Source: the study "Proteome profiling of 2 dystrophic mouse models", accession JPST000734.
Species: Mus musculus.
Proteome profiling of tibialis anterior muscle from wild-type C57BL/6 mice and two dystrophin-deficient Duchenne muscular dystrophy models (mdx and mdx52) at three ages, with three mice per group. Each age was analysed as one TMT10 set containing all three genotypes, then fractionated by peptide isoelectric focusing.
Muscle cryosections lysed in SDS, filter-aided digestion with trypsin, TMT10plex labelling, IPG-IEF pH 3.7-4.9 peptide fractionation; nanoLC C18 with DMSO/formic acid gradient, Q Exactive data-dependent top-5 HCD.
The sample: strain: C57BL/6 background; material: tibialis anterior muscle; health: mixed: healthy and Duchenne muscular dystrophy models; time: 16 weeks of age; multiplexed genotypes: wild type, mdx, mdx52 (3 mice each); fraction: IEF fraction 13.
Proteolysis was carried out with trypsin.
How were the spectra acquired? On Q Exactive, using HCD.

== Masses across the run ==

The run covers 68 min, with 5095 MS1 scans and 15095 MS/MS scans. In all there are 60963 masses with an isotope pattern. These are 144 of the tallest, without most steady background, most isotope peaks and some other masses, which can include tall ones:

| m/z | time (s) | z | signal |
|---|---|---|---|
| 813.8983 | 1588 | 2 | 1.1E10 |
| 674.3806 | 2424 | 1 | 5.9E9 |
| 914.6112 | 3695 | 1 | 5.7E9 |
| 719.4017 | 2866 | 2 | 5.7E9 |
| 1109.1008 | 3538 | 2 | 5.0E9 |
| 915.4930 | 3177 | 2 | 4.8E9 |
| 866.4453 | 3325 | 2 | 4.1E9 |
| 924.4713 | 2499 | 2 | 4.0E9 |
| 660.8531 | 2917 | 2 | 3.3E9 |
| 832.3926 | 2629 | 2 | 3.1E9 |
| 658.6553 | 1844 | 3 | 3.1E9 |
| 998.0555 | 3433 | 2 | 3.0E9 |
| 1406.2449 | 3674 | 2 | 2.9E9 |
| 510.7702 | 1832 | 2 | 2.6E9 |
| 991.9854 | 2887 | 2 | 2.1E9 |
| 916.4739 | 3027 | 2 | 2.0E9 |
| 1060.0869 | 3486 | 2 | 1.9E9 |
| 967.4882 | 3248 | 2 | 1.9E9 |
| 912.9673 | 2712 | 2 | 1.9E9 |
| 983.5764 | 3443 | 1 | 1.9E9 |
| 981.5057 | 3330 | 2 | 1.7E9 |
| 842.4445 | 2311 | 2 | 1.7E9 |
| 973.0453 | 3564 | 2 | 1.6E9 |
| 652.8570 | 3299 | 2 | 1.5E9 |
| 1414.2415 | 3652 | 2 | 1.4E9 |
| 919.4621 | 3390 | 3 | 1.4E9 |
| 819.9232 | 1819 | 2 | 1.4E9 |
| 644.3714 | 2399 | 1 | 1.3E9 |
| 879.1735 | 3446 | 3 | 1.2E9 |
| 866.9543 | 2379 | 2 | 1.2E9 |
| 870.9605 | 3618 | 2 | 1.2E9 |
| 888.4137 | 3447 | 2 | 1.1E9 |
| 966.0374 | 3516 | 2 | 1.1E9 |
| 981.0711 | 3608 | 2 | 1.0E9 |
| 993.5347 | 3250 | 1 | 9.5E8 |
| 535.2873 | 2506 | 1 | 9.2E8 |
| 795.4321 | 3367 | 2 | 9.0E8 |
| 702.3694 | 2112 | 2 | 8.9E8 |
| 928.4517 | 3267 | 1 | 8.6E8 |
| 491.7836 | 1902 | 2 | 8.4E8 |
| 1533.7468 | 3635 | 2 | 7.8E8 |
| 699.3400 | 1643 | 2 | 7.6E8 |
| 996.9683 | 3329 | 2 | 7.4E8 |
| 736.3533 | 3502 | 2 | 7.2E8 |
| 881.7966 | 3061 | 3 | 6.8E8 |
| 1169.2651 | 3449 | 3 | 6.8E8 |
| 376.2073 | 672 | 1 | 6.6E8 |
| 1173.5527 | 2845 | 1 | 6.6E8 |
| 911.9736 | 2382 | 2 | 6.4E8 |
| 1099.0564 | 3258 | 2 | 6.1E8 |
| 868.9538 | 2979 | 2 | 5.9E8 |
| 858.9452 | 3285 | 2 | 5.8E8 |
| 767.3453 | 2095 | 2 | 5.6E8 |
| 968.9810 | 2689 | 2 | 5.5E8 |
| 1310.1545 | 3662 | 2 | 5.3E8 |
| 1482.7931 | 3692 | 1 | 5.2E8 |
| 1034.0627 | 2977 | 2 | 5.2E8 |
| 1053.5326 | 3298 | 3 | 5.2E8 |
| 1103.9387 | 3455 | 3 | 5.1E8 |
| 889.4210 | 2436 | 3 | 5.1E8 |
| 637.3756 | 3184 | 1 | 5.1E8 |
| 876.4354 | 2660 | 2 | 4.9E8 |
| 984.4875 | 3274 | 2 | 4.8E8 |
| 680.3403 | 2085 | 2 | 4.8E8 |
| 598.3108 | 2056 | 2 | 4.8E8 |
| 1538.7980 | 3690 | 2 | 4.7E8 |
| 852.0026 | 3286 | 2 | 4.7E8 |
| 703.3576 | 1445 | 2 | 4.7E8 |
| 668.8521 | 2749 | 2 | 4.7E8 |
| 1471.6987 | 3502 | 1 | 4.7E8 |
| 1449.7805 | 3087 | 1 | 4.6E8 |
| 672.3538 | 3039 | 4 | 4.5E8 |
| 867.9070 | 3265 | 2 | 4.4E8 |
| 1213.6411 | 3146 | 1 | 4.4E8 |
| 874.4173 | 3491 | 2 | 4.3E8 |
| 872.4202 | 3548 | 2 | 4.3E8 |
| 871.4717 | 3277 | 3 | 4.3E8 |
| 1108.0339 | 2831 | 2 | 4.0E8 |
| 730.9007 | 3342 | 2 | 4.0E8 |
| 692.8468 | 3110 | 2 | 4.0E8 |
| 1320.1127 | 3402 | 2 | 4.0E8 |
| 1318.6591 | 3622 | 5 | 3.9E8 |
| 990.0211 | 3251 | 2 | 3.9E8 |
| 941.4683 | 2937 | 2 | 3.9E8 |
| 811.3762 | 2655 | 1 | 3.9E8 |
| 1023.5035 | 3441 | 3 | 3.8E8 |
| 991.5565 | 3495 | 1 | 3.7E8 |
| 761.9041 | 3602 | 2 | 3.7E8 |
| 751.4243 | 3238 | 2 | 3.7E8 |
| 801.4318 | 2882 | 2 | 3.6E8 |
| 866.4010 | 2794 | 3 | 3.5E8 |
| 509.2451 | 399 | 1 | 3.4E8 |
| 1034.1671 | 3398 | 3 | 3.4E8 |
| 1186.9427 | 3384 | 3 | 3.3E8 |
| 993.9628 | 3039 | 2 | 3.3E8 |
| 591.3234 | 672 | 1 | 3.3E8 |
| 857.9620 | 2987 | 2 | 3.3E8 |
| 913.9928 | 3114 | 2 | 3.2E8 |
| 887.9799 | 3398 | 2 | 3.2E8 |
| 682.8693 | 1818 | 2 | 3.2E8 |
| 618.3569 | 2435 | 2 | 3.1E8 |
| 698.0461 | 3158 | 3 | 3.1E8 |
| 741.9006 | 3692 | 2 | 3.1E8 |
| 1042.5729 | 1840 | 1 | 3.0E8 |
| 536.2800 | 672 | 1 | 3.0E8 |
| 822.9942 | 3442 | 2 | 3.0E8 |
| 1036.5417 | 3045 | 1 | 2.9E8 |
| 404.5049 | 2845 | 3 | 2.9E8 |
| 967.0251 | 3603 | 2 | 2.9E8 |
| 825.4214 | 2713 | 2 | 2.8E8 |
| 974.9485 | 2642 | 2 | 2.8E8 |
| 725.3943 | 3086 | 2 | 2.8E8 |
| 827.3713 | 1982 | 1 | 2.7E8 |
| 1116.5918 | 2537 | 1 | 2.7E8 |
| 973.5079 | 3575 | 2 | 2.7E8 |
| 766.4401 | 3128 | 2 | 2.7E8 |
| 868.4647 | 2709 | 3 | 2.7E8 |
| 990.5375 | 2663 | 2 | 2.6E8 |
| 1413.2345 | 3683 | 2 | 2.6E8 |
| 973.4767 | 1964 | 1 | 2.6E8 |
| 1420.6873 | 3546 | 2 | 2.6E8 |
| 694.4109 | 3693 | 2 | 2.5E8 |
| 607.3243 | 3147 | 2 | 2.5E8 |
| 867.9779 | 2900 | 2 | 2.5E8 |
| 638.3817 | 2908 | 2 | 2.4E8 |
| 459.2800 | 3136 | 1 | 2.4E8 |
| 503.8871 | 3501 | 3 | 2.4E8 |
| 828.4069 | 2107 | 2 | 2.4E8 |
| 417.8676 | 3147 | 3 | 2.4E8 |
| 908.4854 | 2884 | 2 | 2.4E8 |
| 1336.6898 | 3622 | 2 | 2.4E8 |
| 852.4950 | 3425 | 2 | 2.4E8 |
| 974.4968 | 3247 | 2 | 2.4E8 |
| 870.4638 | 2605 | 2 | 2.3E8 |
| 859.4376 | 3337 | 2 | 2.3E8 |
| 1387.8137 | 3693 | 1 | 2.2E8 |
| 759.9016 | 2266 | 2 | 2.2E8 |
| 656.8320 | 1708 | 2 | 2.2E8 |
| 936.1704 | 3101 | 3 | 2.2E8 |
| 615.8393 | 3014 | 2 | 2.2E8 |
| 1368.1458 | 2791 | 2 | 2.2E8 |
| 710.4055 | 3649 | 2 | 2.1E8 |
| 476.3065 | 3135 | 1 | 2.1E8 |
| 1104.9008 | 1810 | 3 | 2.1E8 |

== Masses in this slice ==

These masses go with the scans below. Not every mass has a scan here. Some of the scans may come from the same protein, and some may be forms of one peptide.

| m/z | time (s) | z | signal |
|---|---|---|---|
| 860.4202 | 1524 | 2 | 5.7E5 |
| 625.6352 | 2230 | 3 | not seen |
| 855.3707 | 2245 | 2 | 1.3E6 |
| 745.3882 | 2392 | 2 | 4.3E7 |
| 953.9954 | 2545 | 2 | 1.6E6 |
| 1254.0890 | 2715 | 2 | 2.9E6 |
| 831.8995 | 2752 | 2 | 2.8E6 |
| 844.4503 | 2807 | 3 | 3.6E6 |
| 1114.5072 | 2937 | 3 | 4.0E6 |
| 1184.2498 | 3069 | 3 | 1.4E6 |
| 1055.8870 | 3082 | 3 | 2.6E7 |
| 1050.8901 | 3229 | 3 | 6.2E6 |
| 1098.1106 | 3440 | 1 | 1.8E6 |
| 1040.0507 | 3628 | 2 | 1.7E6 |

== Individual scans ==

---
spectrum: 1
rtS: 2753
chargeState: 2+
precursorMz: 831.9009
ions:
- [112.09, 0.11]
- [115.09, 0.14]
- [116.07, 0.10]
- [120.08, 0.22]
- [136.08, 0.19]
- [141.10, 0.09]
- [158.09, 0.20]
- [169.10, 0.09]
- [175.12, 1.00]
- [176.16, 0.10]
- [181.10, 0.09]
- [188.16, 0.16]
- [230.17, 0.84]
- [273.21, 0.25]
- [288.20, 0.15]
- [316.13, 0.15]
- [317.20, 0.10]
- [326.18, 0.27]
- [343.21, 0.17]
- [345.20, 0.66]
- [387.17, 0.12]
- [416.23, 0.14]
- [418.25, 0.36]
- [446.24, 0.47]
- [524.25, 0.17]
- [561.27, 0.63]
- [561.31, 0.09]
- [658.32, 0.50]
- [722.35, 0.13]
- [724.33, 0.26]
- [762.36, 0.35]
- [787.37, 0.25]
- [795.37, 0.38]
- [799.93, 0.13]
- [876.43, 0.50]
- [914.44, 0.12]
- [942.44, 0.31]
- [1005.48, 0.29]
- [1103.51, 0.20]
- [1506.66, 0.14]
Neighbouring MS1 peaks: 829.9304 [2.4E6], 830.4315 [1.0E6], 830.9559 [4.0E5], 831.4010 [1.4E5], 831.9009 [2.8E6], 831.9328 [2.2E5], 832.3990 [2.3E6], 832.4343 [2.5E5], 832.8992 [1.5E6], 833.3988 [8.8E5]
Peptide candidates:
1) [+229.1629]-DTPDEPW[+31.9898]AFPAR	fairly confident, 90%
From: Staphylococcal nuclease domain-containing protein 1 (Snd1, Q78PY7)
Fragment annotation:
| m/z | ion |
|---|---|
| 175.12 | y_1 |
| 343.21 | y_3 |
| 561.31 | y_5 |
| 876.43 | y_7 |
| 1005.48 | y_8 |
| 345.20 | b_1 |
| 446.24 | b_2 |
| 658.32 | b_4 |
| 787.37 | b_5 |
| 158.09 | y_1-NH3 |
| 326.18 | y_3-NH3 |
| 762.36 | y_6-NH3 |
| 317.20 | a_1 |
| 418.25 | a_2 |
| 141.10 | internal PA-CO |
| 169.10 | internal PA |
| 316.13 | internal PW[+31.9898] |
| 387.17 | internal PW[+31.9898]A |
| 112.09 | imm(R-NH3) |
| 120.08 | imm(F) |
| 230.17 | tag ion |

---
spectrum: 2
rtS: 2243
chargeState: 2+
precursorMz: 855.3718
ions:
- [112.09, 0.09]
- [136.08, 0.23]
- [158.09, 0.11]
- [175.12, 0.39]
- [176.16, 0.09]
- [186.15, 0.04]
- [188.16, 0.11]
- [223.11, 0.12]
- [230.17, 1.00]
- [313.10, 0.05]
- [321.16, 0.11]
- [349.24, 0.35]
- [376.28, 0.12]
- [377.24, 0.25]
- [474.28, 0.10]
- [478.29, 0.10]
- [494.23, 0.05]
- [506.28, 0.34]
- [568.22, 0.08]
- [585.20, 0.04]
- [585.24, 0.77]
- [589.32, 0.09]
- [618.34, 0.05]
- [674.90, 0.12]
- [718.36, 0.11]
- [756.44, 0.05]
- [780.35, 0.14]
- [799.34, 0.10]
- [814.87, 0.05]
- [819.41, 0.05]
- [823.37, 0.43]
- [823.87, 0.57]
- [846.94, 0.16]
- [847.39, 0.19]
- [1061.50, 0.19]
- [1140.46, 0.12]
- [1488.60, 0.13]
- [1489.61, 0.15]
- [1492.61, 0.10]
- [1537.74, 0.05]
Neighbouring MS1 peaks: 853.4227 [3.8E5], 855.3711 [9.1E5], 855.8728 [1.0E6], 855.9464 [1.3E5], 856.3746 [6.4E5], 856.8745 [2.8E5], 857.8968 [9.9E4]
Peptide candidates:
1) [+229.1629]-FEM[+15.9949]EEVN[+0.9840]C[+57.0215]SYR	confident, 99%
From: Isoform 3 of Titin (Ttn, A2ASS6-3)
Fragment annotation:
| m/z | ion |
|---|---|
| 175.12 | y_1 |
| 585.24 | y_4 |
| 799.34 | y_6 |
| 377.24 | b_1 |
| 506.28 | b_2 |
| 158.09 | y_1-NH3 |
| 321.16 | y_2-NH3 |
| 568.22 | y_4-NH3 |
| 1140.46 | y_9-CH4SO |
| 589.32 | b_3-CH4SO |
| 718.36 | b_4-CH4SO |
| 1061.50 | b_7-CH4SO |
| 349.24 | a_1 |
| 478.29 | a_2 |
| 823.37 | precursor-CH4SO²⁺ |
| 112.09 | imm(R-NH3) |
| 136.08 | imm(Y) |
| 230.17 | tag ion |
| 823.87 | precursor-CH4SO²⁺+i |

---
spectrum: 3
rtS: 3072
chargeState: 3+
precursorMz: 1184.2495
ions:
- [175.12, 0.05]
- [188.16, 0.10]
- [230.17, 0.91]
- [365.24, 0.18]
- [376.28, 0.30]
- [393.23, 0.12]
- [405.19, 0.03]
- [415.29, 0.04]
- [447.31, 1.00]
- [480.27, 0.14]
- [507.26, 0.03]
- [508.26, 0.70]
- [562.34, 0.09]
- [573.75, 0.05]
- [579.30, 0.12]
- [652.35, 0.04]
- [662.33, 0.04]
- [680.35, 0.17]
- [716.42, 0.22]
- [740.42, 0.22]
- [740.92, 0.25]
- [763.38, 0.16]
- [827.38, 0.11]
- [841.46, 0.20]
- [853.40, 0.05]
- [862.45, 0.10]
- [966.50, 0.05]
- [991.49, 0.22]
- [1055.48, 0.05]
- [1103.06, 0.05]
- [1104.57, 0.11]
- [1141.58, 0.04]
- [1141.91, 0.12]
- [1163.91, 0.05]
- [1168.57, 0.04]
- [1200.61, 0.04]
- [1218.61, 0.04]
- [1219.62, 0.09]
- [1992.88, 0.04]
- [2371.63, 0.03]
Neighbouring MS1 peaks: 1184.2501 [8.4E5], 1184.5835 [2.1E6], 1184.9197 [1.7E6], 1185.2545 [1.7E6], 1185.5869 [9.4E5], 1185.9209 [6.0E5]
Peptide candidates:
1) [+229.1629]-YDATM[+15.9949]VEINPM[+15.9949]VEDSDGK[+229.1629]VLC[+57.0215]MDAK[+229.1629]	confident, 99%
From: Succinate--CoA ligase [ADP-forming] subunit beta, mitochondrial (Sucla2, Q9Z2I9)
Fragment annotation:
| m/z | ion |
|---|---|
| 376.28 | y_1 |
| 447.31 | y_2 |
| 562.34 | y_3 |
| 853.40 | y_5 |
| 966.50 | y_6 |
| 740.42 | y_9²⁺ |
| 841.46 | y_11²⁺ |
| 991.49 | y_22³⁺ |
| 393.23 | b_1 |
| 508.26 | b_2 |
| 579.30 | b_3 |
| 680.35 | b_4 |
| 827.38 | b_5 |
| 1055.48 | b_7 |
| 1168.57 | b_8 |
| 662.33 | b_4-H2O |
| 763.38 | b_5-CH4SO |
| 862.45 | b_6-CH4SO |
| 1104.57 | b_8-CH4SO |
| 1218.61 | b_9-CH4SO |
| 365.24 | a_1 |
| 480.27 | a_2 |
| 652.35 | a_4 |
| 415.29 | internal GK[+229.1629] |
| 230.17 | tag ion |
| 740.92 | y_9²⁺+i |

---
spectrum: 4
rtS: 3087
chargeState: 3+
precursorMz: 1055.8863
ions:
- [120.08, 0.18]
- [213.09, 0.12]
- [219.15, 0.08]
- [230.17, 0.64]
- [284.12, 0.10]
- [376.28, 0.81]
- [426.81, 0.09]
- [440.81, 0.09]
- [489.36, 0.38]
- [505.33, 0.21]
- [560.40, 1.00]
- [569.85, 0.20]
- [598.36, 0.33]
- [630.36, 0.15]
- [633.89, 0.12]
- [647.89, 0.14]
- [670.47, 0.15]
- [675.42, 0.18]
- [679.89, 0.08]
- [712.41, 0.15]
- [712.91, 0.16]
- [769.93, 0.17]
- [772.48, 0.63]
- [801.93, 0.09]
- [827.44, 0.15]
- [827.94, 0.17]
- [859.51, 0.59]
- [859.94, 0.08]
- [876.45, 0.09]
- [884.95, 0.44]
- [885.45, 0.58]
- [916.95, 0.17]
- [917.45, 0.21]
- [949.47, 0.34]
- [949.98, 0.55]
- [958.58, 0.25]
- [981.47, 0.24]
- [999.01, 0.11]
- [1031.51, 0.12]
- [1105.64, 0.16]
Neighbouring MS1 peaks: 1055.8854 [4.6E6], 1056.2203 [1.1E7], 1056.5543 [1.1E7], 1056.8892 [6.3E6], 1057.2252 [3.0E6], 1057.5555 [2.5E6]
Peptide candidates:
1) [+229.1629]-M[+15.9949]K[+229.1629]PIEEGVEDDDEVFVSPDALK[+229.1629]	confident, 99%
From: Popeye domain-containing protein 1 (Popdc1, Q9ES83)
Fragment annotation:
| m/z | ion |
|---|---|
| 376.28 | y_1 |
| 489.36 | y_2 |
| 560.40 | y_3 |
| 675.42 | y_4 |
| 772.48 | y_5 |
| 859.51 | y_6 |
| 958.58 | y_7 |
| 1105.64 | y_8 |
| 630.36 | b_7²⁺ |
| 679.89 | b_8²⁺ |
| 801.93 | b_10²⁺ |
| 916.95 | b_12²⁺ |
| 981.47 | b_13²⁺ |
| 670.47 | b_2-CH4SO |
| 213.09 | internal PD |
| 284.12 | internal PDA |
| 120.08 | imm(F) |
| 230.17 | tag ion |
| 917.45 | b_12²⁺+i |

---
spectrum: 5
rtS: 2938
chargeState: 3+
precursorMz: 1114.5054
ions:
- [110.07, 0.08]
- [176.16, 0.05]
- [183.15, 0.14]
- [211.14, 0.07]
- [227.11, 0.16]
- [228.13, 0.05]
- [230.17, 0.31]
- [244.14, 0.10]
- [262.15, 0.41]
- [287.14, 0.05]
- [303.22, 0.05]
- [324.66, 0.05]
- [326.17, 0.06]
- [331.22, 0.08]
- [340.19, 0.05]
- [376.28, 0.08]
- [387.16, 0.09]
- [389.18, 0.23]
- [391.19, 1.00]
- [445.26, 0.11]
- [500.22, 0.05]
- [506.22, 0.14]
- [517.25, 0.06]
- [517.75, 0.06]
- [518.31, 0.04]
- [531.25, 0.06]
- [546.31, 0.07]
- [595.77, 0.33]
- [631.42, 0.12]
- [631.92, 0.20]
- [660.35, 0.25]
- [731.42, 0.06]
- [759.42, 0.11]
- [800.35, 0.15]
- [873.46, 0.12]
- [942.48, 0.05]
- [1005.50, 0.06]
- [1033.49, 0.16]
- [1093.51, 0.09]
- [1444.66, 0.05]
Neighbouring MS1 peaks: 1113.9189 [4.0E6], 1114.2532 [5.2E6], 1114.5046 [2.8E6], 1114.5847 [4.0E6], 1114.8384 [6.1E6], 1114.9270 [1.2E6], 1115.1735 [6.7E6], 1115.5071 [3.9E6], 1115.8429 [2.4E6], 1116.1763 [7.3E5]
Peptide candidates:
1) [+229.1629]-TNTNVNC[+57.0215]PIEC[+57.0215]FM[+15.9949]PLDVQADRDDSRE	fairly confident, 90%
From: Fibronectin (Fn1, P11276)
Fragment annotation:
| m/z | ion |
|---|---|
| 391.19 | y_3 |
| 506.22 | y_4 |
| 389.18 | y_6²⁺ |
| 595.77 | y_10²⁺ |
| 331.22 | b_1 |
| 445.26 | b_2 |
| 546.31 | b_3 |
| 660.35 | b_4 |
| 759.42 | b_5 |
| 873.46 | b_6 |
| 1033.49 | b_7 |
| 287.14 | y_2-NH3 |
| 303.22 | a_1 |
| 518.31 | a_3 |
| 731.42 | a_5 |
| 1005.50 | a_7 |
| 183.15 | internal PI-CO |
| 211.14 | internal PI |
| 228.13 | internal VQ |
| 244.14 | internal SR |
| 326.17 | internal PLD |
| 340.19 | internal PIE |
| 387.16 | internal DRD |
| 500.22 | internal C[+57.0215]PIE |
| 230.17 | tag ion |

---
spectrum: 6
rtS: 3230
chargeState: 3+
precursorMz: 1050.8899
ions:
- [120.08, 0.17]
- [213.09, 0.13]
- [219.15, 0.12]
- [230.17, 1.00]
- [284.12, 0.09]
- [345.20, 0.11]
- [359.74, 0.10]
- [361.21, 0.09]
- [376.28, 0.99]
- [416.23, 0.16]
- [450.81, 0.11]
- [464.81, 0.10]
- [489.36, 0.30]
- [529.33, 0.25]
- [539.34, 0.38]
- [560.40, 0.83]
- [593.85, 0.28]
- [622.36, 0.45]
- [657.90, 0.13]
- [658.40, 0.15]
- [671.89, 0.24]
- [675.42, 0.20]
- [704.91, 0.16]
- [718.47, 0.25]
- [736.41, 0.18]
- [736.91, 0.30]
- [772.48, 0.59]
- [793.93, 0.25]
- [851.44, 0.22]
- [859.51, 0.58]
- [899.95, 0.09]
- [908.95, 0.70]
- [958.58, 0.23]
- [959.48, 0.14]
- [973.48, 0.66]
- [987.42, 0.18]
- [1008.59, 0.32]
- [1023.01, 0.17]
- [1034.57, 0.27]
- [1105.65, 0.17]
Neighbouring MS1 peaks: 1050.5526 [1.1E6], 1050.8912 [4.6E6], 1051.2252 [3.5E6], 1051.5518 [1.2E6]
Peptide candidates:
1) [+229.1629]-MK[+229.1629]PIEEGVEDDDEVFVSPDALK[+229.1629] via the M+1 peak	confident, 99%
From: Popeye domain-containing protein 1 (Popdc1, Q9ES83)
Fragment annotation:
| m/z | ion |
|---|---|
| 376.28 | y_1 |
| 489.36 | y_2 |
| 560.40 | y_3 |
| 675.42 | y_4 |
| 772.48 | y_5 |
| 859.51 | y_6 |
| 958.58 | y_7 |
| 1105.65 | y_8 |
| 361.21 | b_1 |
| 718.47 | b_2 |
| 359.74 | b_2²⁺ |
| 464.81 | b_4²⁺ |
| 529.33 | b_5²⁺ |
| 593.85 | b_6²⁺ |
| 622.36 | b_7²⁺ |
| 671.89 | b_8²⁺ |
| 736.41 | b_9²⁺ |
| 793.93 | b_10²⁺ |
| 851.44 | b_11²⁺ |
| 908.95 | b_12²⁺ |
| 973.48 | b_13²⁺ |
| 1023.01 | b_14²⁺ |
| 658.40 | y_4-NH3 |
| 899.95 | b_12-H2O²⁺ |
| 213.09 | internal PD |
| 284.12 | internal PDA |
| 120.08 | imm(F) |
| 230.17 | tag ion |
| 736.91 | b_9²⁺+i |

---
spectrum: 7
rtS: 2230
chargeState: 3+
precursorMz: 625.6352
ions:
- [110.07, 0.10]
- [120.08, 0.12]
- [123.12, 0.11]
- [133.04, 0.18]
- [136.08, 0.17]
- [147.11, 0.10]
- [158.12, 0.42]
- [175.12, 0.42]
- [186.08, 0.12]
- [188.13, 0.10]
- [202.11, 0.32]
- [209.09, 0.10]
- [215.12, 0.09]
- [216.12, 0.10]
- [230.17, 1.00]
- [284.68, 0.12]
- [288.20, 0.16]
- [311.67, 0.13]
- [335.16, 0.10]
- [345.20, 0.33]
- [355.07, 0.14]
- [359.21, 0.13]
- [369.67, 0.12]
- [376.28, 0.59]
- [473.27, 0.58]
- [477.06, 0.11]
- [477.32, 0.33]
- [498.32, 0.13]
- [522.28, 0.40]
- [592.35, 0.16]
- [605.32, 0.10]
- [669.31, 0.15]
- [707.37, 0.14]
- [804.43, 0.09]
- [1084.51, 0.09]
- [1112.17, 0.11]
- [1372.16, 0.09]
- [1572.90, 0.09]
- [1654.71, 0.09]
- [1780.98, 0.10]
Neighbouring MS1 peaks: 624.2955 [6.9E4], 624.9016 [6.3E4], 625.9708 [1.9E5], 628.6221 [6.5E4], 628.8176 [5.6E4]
Peptide candidates:
1) [+229.1629]-EYM[+15.9949]C[+57.0215]IEPDDTK[+229.1629]	confident, 99%
From: Isoform 3 of Titin (Ttn, A2ASS6-3) (or a close relative)
Fragment annotation:
| m/z | ion |
|---|---|
| 376.28 | y_1 |
| 477.32 | y_2 |
| 592.35 | y_3 |
| 707.37 | y_4 |
| 804.43 | y_5 |
| 359.21 | b_1 |
| 522.28 | b_2 |
| 669.31 | b_3 |
| 605.32 | b_3-CH4SO |
| 133.04 | imm(C(cam)) |
| 136.08 | imm(Y) |
| 230.17 | tag ion |

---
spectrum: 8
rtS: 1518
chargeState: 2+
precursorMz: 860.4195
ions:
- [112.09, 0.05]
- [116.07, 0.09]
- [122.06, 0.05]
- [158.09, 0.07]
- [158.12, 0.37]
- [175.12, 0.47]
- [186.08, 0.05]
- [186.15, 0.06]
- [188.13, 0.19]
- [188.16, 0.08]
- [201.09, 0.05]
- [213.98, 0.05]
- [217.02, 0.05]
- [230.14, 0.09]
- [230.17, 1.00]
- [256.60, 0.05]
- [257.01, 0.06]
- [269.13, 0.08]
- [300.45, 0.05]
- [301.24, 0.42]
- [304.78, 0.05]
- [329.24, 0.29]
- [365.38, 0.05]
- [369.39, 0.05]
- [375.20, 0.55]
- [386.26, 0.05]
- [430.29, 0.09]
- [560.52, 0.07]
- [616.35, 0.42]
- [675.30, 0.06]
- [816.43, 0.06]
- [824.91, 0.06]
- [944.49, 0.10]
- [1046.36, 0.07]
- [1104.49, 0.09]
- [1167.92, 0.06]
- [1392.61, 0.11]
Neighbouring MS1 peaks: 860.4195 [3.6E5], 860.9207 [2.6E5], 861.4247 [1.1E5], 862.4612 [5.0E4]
Peptide candidates:
1) [+229.1629]-VTADGE[+14.0157]QTGQDAER	fairly confident, 90%
From: Laminin subunit alpha-2 (Lama2, Q60675)
Fragment annotation:
| m/z | ion |
|---|---|
| 175.12 | y_1 |
| 375.20 | y_3 |
| 675.30 | y_6 |
| 1104.49 | y_10 |
| 329.24 | b_1 |
| 430.29 | b_2 |
| 616.35 | b_4 |
| 816.43 | b_6 |
| 944.49 | b_7 |
| 158.09 | y_1-NH3 |
| 301.24 | a_1 |
| 201.09 | internal GE[+14.0157] |
| 112.09 | imm(R-NH3) |
| 230.17 | tag ion |

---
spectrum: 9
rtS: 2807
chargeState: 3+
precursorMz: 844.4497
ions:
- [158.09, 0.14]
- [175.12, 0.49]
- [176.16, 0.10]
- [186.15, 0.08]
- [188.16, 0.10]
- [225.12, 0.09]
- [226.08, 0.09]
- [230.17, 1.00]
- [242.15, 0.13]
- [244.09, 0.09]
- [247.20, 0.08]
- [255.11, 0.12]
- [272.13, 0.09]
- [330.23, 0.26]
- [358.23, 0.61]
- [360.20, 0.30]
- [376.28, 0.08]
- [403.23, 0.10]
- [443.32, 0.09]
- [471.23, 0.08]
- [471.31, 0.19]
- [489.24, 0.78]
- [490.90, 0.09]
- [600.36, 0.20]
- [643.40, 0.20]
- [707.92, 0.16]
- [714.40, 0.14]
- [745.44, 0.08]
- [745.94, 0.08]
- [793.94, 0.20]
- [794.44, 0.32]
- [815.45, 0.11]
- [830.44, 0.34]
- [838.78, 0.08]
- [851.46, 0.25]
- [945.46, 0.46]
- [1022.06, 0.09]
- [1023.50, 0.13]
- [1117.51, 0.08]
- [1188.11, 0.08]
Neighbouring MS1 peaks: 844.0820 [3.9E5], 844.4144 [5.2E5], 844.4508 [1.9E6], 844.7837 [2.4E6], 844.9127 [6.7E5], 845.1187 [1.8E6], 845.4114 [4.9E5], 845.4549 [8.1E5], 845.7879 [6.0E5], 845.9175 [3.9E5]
Peptide candidates:
1) [+229.1629]-QIENTLK[+229.1629]EGN[+0.9840]DILDEANR	confident, 99%
From: Laminin subunit alpha-2 (Lama2, Q60675)
Fragment annotation:
| m/z | ion |
|---|---|
| 175.12 | y_1 |
| 360.20 | y_3 |
| 489.24 | y_4 |
| 830.44 | y_7 |
| 945.46 | y_8 |
| 1117.51 | y_10 |
| 358.23 | b_1 |
| 471.31 | b_2 |
| 600.36 | b_3 |
| 714.40 | b_4 |
| 815.45 | b_5 |
| 643.40 | b_7²⁺ |
| 707.92 | b_8²⁺ |
| 793.94 | b_10²⁺ |
| 851.46 | b_11²⁺ |
| 1022.06 | b_14²⁺ |
| 158.09 | y_1-NH3 |
| 272.13 | y_2-NH3 |
| 471.23 | y_4-H2O |
| 330.23 | a_1 |
| 443.32 | a_2 |
| 838.78 | precursor-NH3³⁺ |
| 226.08 | internal EN-H2O |
| 244.09 | internal EN |
| 230.17 | tag ion |
| 794.44 | b_10²⁺+i |

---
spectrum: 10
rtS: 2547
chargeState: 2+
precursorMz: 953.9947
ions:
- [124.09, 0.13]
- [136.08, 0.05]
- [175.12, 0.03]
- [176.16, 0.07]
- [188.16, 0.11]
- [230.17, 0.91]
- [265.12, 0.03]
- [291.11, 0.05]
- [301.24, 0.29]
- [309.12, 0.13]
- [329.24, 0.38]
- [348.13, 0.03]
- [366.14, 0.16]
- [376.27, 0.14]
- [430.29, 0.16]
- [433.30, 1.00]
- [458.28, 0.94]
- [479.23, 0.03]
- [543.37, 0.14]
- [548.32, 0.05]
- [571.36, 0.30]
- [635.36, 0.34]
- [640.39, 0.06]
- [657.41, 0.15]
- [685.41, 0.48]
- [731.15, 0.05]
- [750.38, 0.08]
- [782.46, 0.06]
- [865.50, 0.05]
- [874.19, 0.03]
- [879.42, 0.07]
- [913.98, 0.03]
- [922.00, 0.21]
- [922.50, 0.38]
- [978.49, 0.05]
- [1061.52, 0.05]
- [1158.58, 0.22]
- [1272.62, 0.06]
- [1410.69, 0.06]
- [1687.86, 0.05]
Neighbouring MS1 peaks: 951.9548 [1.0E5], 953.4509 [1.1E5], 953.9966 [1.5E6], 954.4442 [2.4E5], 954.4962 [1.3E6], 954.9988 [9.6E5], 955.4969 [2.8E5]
Peptide candidates:
1) [+229.1629]-VEINPM[+15.9949]VEDSDGK[+229.1629]	confident, 99%
From: Succinate--CoA ligase [ADP-forming] subunit beta, mitochondrial (Sucla2, Q9Z2I9)
Fragment annotation:
| m/z | ion |
|---|---|
| 376.27 | y_1 |
| 433.30 | y_2 |
| 548.32 | y_3 |
| 635.36 | y_4 |
| 750.38 | y_5 |
| 879.42 | y_6 |
| 978.49 | y_7 |
| 329.24 | b_1 |
| 458.28 | b_2 |
| 571.36 | b_3 |
| 685.41 | b_4 |
| 782.46 | b_5 |
| 1158.58 | y_9-CH4SO |
| 1272.62 | y_10-CH4SO |
| 865.50 | b_6-CH4SO |
| 1410.69 | b_11-CH4SO |
| 301.24 | a_1 |
| 430.29 | a_2 |
| 543.37 | a_3 |
| 657.41 | a_4 |
| 922.00 | precursor-CH4SO²⁺ |
| 230.17 | tag ion |
| 922.50 | precursor-CH4SO²⁺+i |

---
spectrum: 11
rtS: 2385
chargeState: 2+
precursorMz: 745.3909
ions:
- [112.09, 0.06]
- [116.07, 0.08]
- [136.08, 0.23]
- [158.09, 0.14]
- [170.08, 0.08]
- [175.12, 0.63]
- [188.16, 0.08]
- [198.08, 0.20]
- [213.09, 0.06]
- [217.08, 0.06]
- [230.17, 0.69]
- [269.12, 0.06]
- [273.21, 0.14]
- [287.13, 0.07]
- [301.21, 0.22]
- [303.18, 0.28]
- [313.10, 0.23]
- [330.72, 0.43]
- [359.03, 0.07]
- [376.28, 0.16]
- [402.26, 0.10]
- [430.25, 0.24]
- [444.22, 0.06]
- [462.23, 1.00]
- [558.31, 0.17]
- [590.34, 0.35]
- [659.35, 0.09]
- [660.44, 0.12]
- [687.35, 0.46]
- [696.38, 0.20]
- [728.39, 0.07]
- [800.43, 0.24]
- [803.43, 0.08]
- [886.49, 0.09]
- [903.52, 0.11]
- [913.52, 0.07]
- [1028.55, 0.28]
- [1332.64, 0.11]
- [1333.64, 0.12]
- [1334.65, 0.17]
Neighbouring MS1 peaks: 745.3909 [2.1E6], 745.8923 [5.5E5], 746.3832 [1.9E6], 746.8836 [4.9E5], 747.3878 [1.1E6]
Peptide candidates:
1) [+229.1629]-AEQELLDASER	confident, 99%
From: Myosin-4 (Myh4, Q5SX39) (or a close relative)
Fragment annotation:
| m/z | ion |
|---|---|
| 175.12 | y_1 |
| 462.23 | y_4 |
| 803.43 | y_7 |
| 301.21 | b_1 |
| 430.25 | b_2 |
| 558.31 | b_3 |
| 687.35 | b_4 |
| 800.43 | b_5 |
| 913.52 | b_6 |
| 1028.55 | b_7 |
| 158.09 | y_1-NH3 |
| 287.13 | y_2-NH3 |
| 444.22 | y_4-H2O |
| 273.21 | a_1 |
| 402.26 | a_2 |
| 659.35 | a_4 |
| 217.08 | internal SE |
| 112.09 | imm(R-NH3) |
| 230.17 | tag ion |

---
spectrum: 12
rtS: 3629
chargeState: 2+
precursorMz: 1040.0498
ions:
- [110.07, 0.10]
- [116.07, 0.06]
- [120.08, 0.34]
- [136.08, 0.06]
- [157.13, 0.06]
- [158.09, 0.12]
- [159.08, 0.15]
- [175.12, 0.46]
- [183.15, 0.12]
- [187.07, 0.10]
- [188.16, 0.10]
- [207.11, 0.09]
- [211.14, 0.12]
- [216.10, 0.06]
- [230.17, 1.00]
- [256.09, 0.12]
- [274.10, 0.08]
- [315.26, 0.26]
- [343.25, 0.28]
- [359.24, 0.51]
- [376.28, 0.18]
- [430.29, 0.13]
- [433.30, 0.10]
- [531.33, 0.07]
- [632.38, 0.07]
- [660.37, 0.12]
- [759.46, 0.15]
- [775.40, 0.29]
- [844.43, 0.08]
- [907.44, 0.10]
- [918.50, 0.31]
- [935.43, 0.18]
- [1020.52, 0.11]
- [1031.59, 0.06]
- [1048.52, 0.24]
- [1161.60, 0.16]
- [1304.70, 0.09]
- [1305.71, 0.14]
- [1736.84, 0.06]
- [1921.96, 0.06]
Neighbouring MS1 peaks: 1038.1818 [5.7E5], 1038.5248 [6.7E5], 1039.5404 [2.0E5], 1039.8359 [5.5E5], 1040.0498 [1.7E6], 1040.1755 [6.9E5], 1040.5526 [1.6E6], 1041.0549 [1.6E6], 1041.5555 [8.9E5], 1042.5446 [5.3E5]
Peptide candidates:
1) [+229.1629]-LSTEDC[+57.0215]LIPLFSDALR	confident, 99%
From: Serine/threonine-protein kinase SMG1 (Smg1, Q8BKX6)
Fragment annotation:
| m/z | ion |
|---|---|
| 175.12 | y_1 |
| 359.24 | y_3 |
| 918.50 | y_8 |
| 1031.59 | y_9 |
| 1304.70 | y_11 |
| 1736.84 | y_15 |
| 343.25 | b_1 |
| 430.29 | b_2 |
| 531.33 | b_3 |
| 660.37 | b_4 |
| 775.40 | b_5 |
| 935.43 | b_6 |
| 1048.52 | b_7 |
| 1161.60 | b_8 |
| 158.09 | y_1-NH3 |
| 315.26 | a_1 |
| 632.38 | a_4 |
| 907.44 | a_6 |
| 1020.52 | a_7 |
| 159.08 | internal DA-CO |
| 183.15 | internal IP-CO |
| 187.07 | internal DA |
| 211.14 | internal IP |
| 256.09 | internal SDA-H2O |
| 274.10 | internal SDA |
| 120.08 | imm(F) |
| 230.17 | tag ion |
| 1305.71 | y_11+i |

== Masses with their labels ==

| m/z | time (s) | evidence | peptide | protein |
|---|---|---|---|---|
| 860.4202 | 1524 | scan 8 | [+229.1629]-VTADGE[+14.0157]QTGQDAER | Lama2 |
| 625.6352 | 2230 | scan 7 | [+229.1629]-EYM[+15.9949]C[+57.0215]IEPDDTK[+229.1629] | Ttn (or a close relative) |
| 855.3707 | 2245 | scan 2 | [+229.1629]-FEM[+15.9949]EEVN[+0.9840]C[+57.0215]SYR | Ttn |
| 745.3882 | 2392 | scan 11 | [+229.1629]-AEQELLDASER | Myh4 (or a close relative) |
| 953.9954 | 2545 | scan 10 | [+229.1629]-VEINPM[+15.9949]VEDSDGK[+229.1629] | Sucla2 |
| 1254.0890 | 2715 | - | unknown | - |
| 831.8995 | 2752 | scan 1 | [+229.1629]-DTPDEPW[+31.9898]AFPAR | Snd1 |
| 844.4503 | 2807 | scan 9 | [+229.1629]-QIENTLK[+229.1629]EGN[+0.9840]DILDEANR | Lama2 |
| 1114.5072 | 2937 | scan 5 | [+229.1629]-TNTNVNC[+57.0215]PIEC[+57.0215]FM[+15.9949]PLDVQADRDDSRE | Fn1 |
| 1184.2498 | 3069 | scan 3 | [+229.1629]-YDATM[+15.9949]VEINPM[+15.9949]VEDSDGK[+229.1629]VLC[+57.0215]MDAK[+229.1629] | Sucla2 |
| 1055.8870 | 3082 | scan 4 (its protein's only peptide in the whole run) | [+229.1629]-M[+15.9949]K[+229.1629]PIEEGVEDDDEVFVSPDALK[+229.1629] | Popdc1 (rests on one peptide) |
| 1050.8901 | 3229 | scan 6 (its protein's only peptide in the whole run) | [+229.1629]-MK[+229.1629]PIEEGVEDDDEVFVSPDALK[+229.1629] via the M+1 peak | Popdc1 (rests on one peptide) |
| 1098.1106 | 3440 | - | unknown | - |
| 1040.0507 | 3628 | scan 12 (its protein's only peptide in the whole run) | [+229.1629]-LSTEDC[+57.0215]LIPLFSDALR | Smg1 (rests on one peptide) |

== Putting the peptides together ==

- Scans 2 and 7: 2 peptides of Isoform 3 of Titin (Ttn, A2ASS6-3). These scans cover residues 4161-4171 and 5320-5330 of its 5508 residues. 1 of the peptides could also come from a close relative.
- Scans 3 and 10: 2 peptides of Succinate--CoA ligase [ADP-forming] subunit beta, mitochondrial (Sucla2, Q9Z2I9). These scans cover residues 250-274 of its 463 residues.
- Scans 8 and 9: 2 peptides of Laminin subunit alpha-2 (Lama2, Q60675). These scans cover residues 1653-1666 and 1823-1840 of its 3118 residues.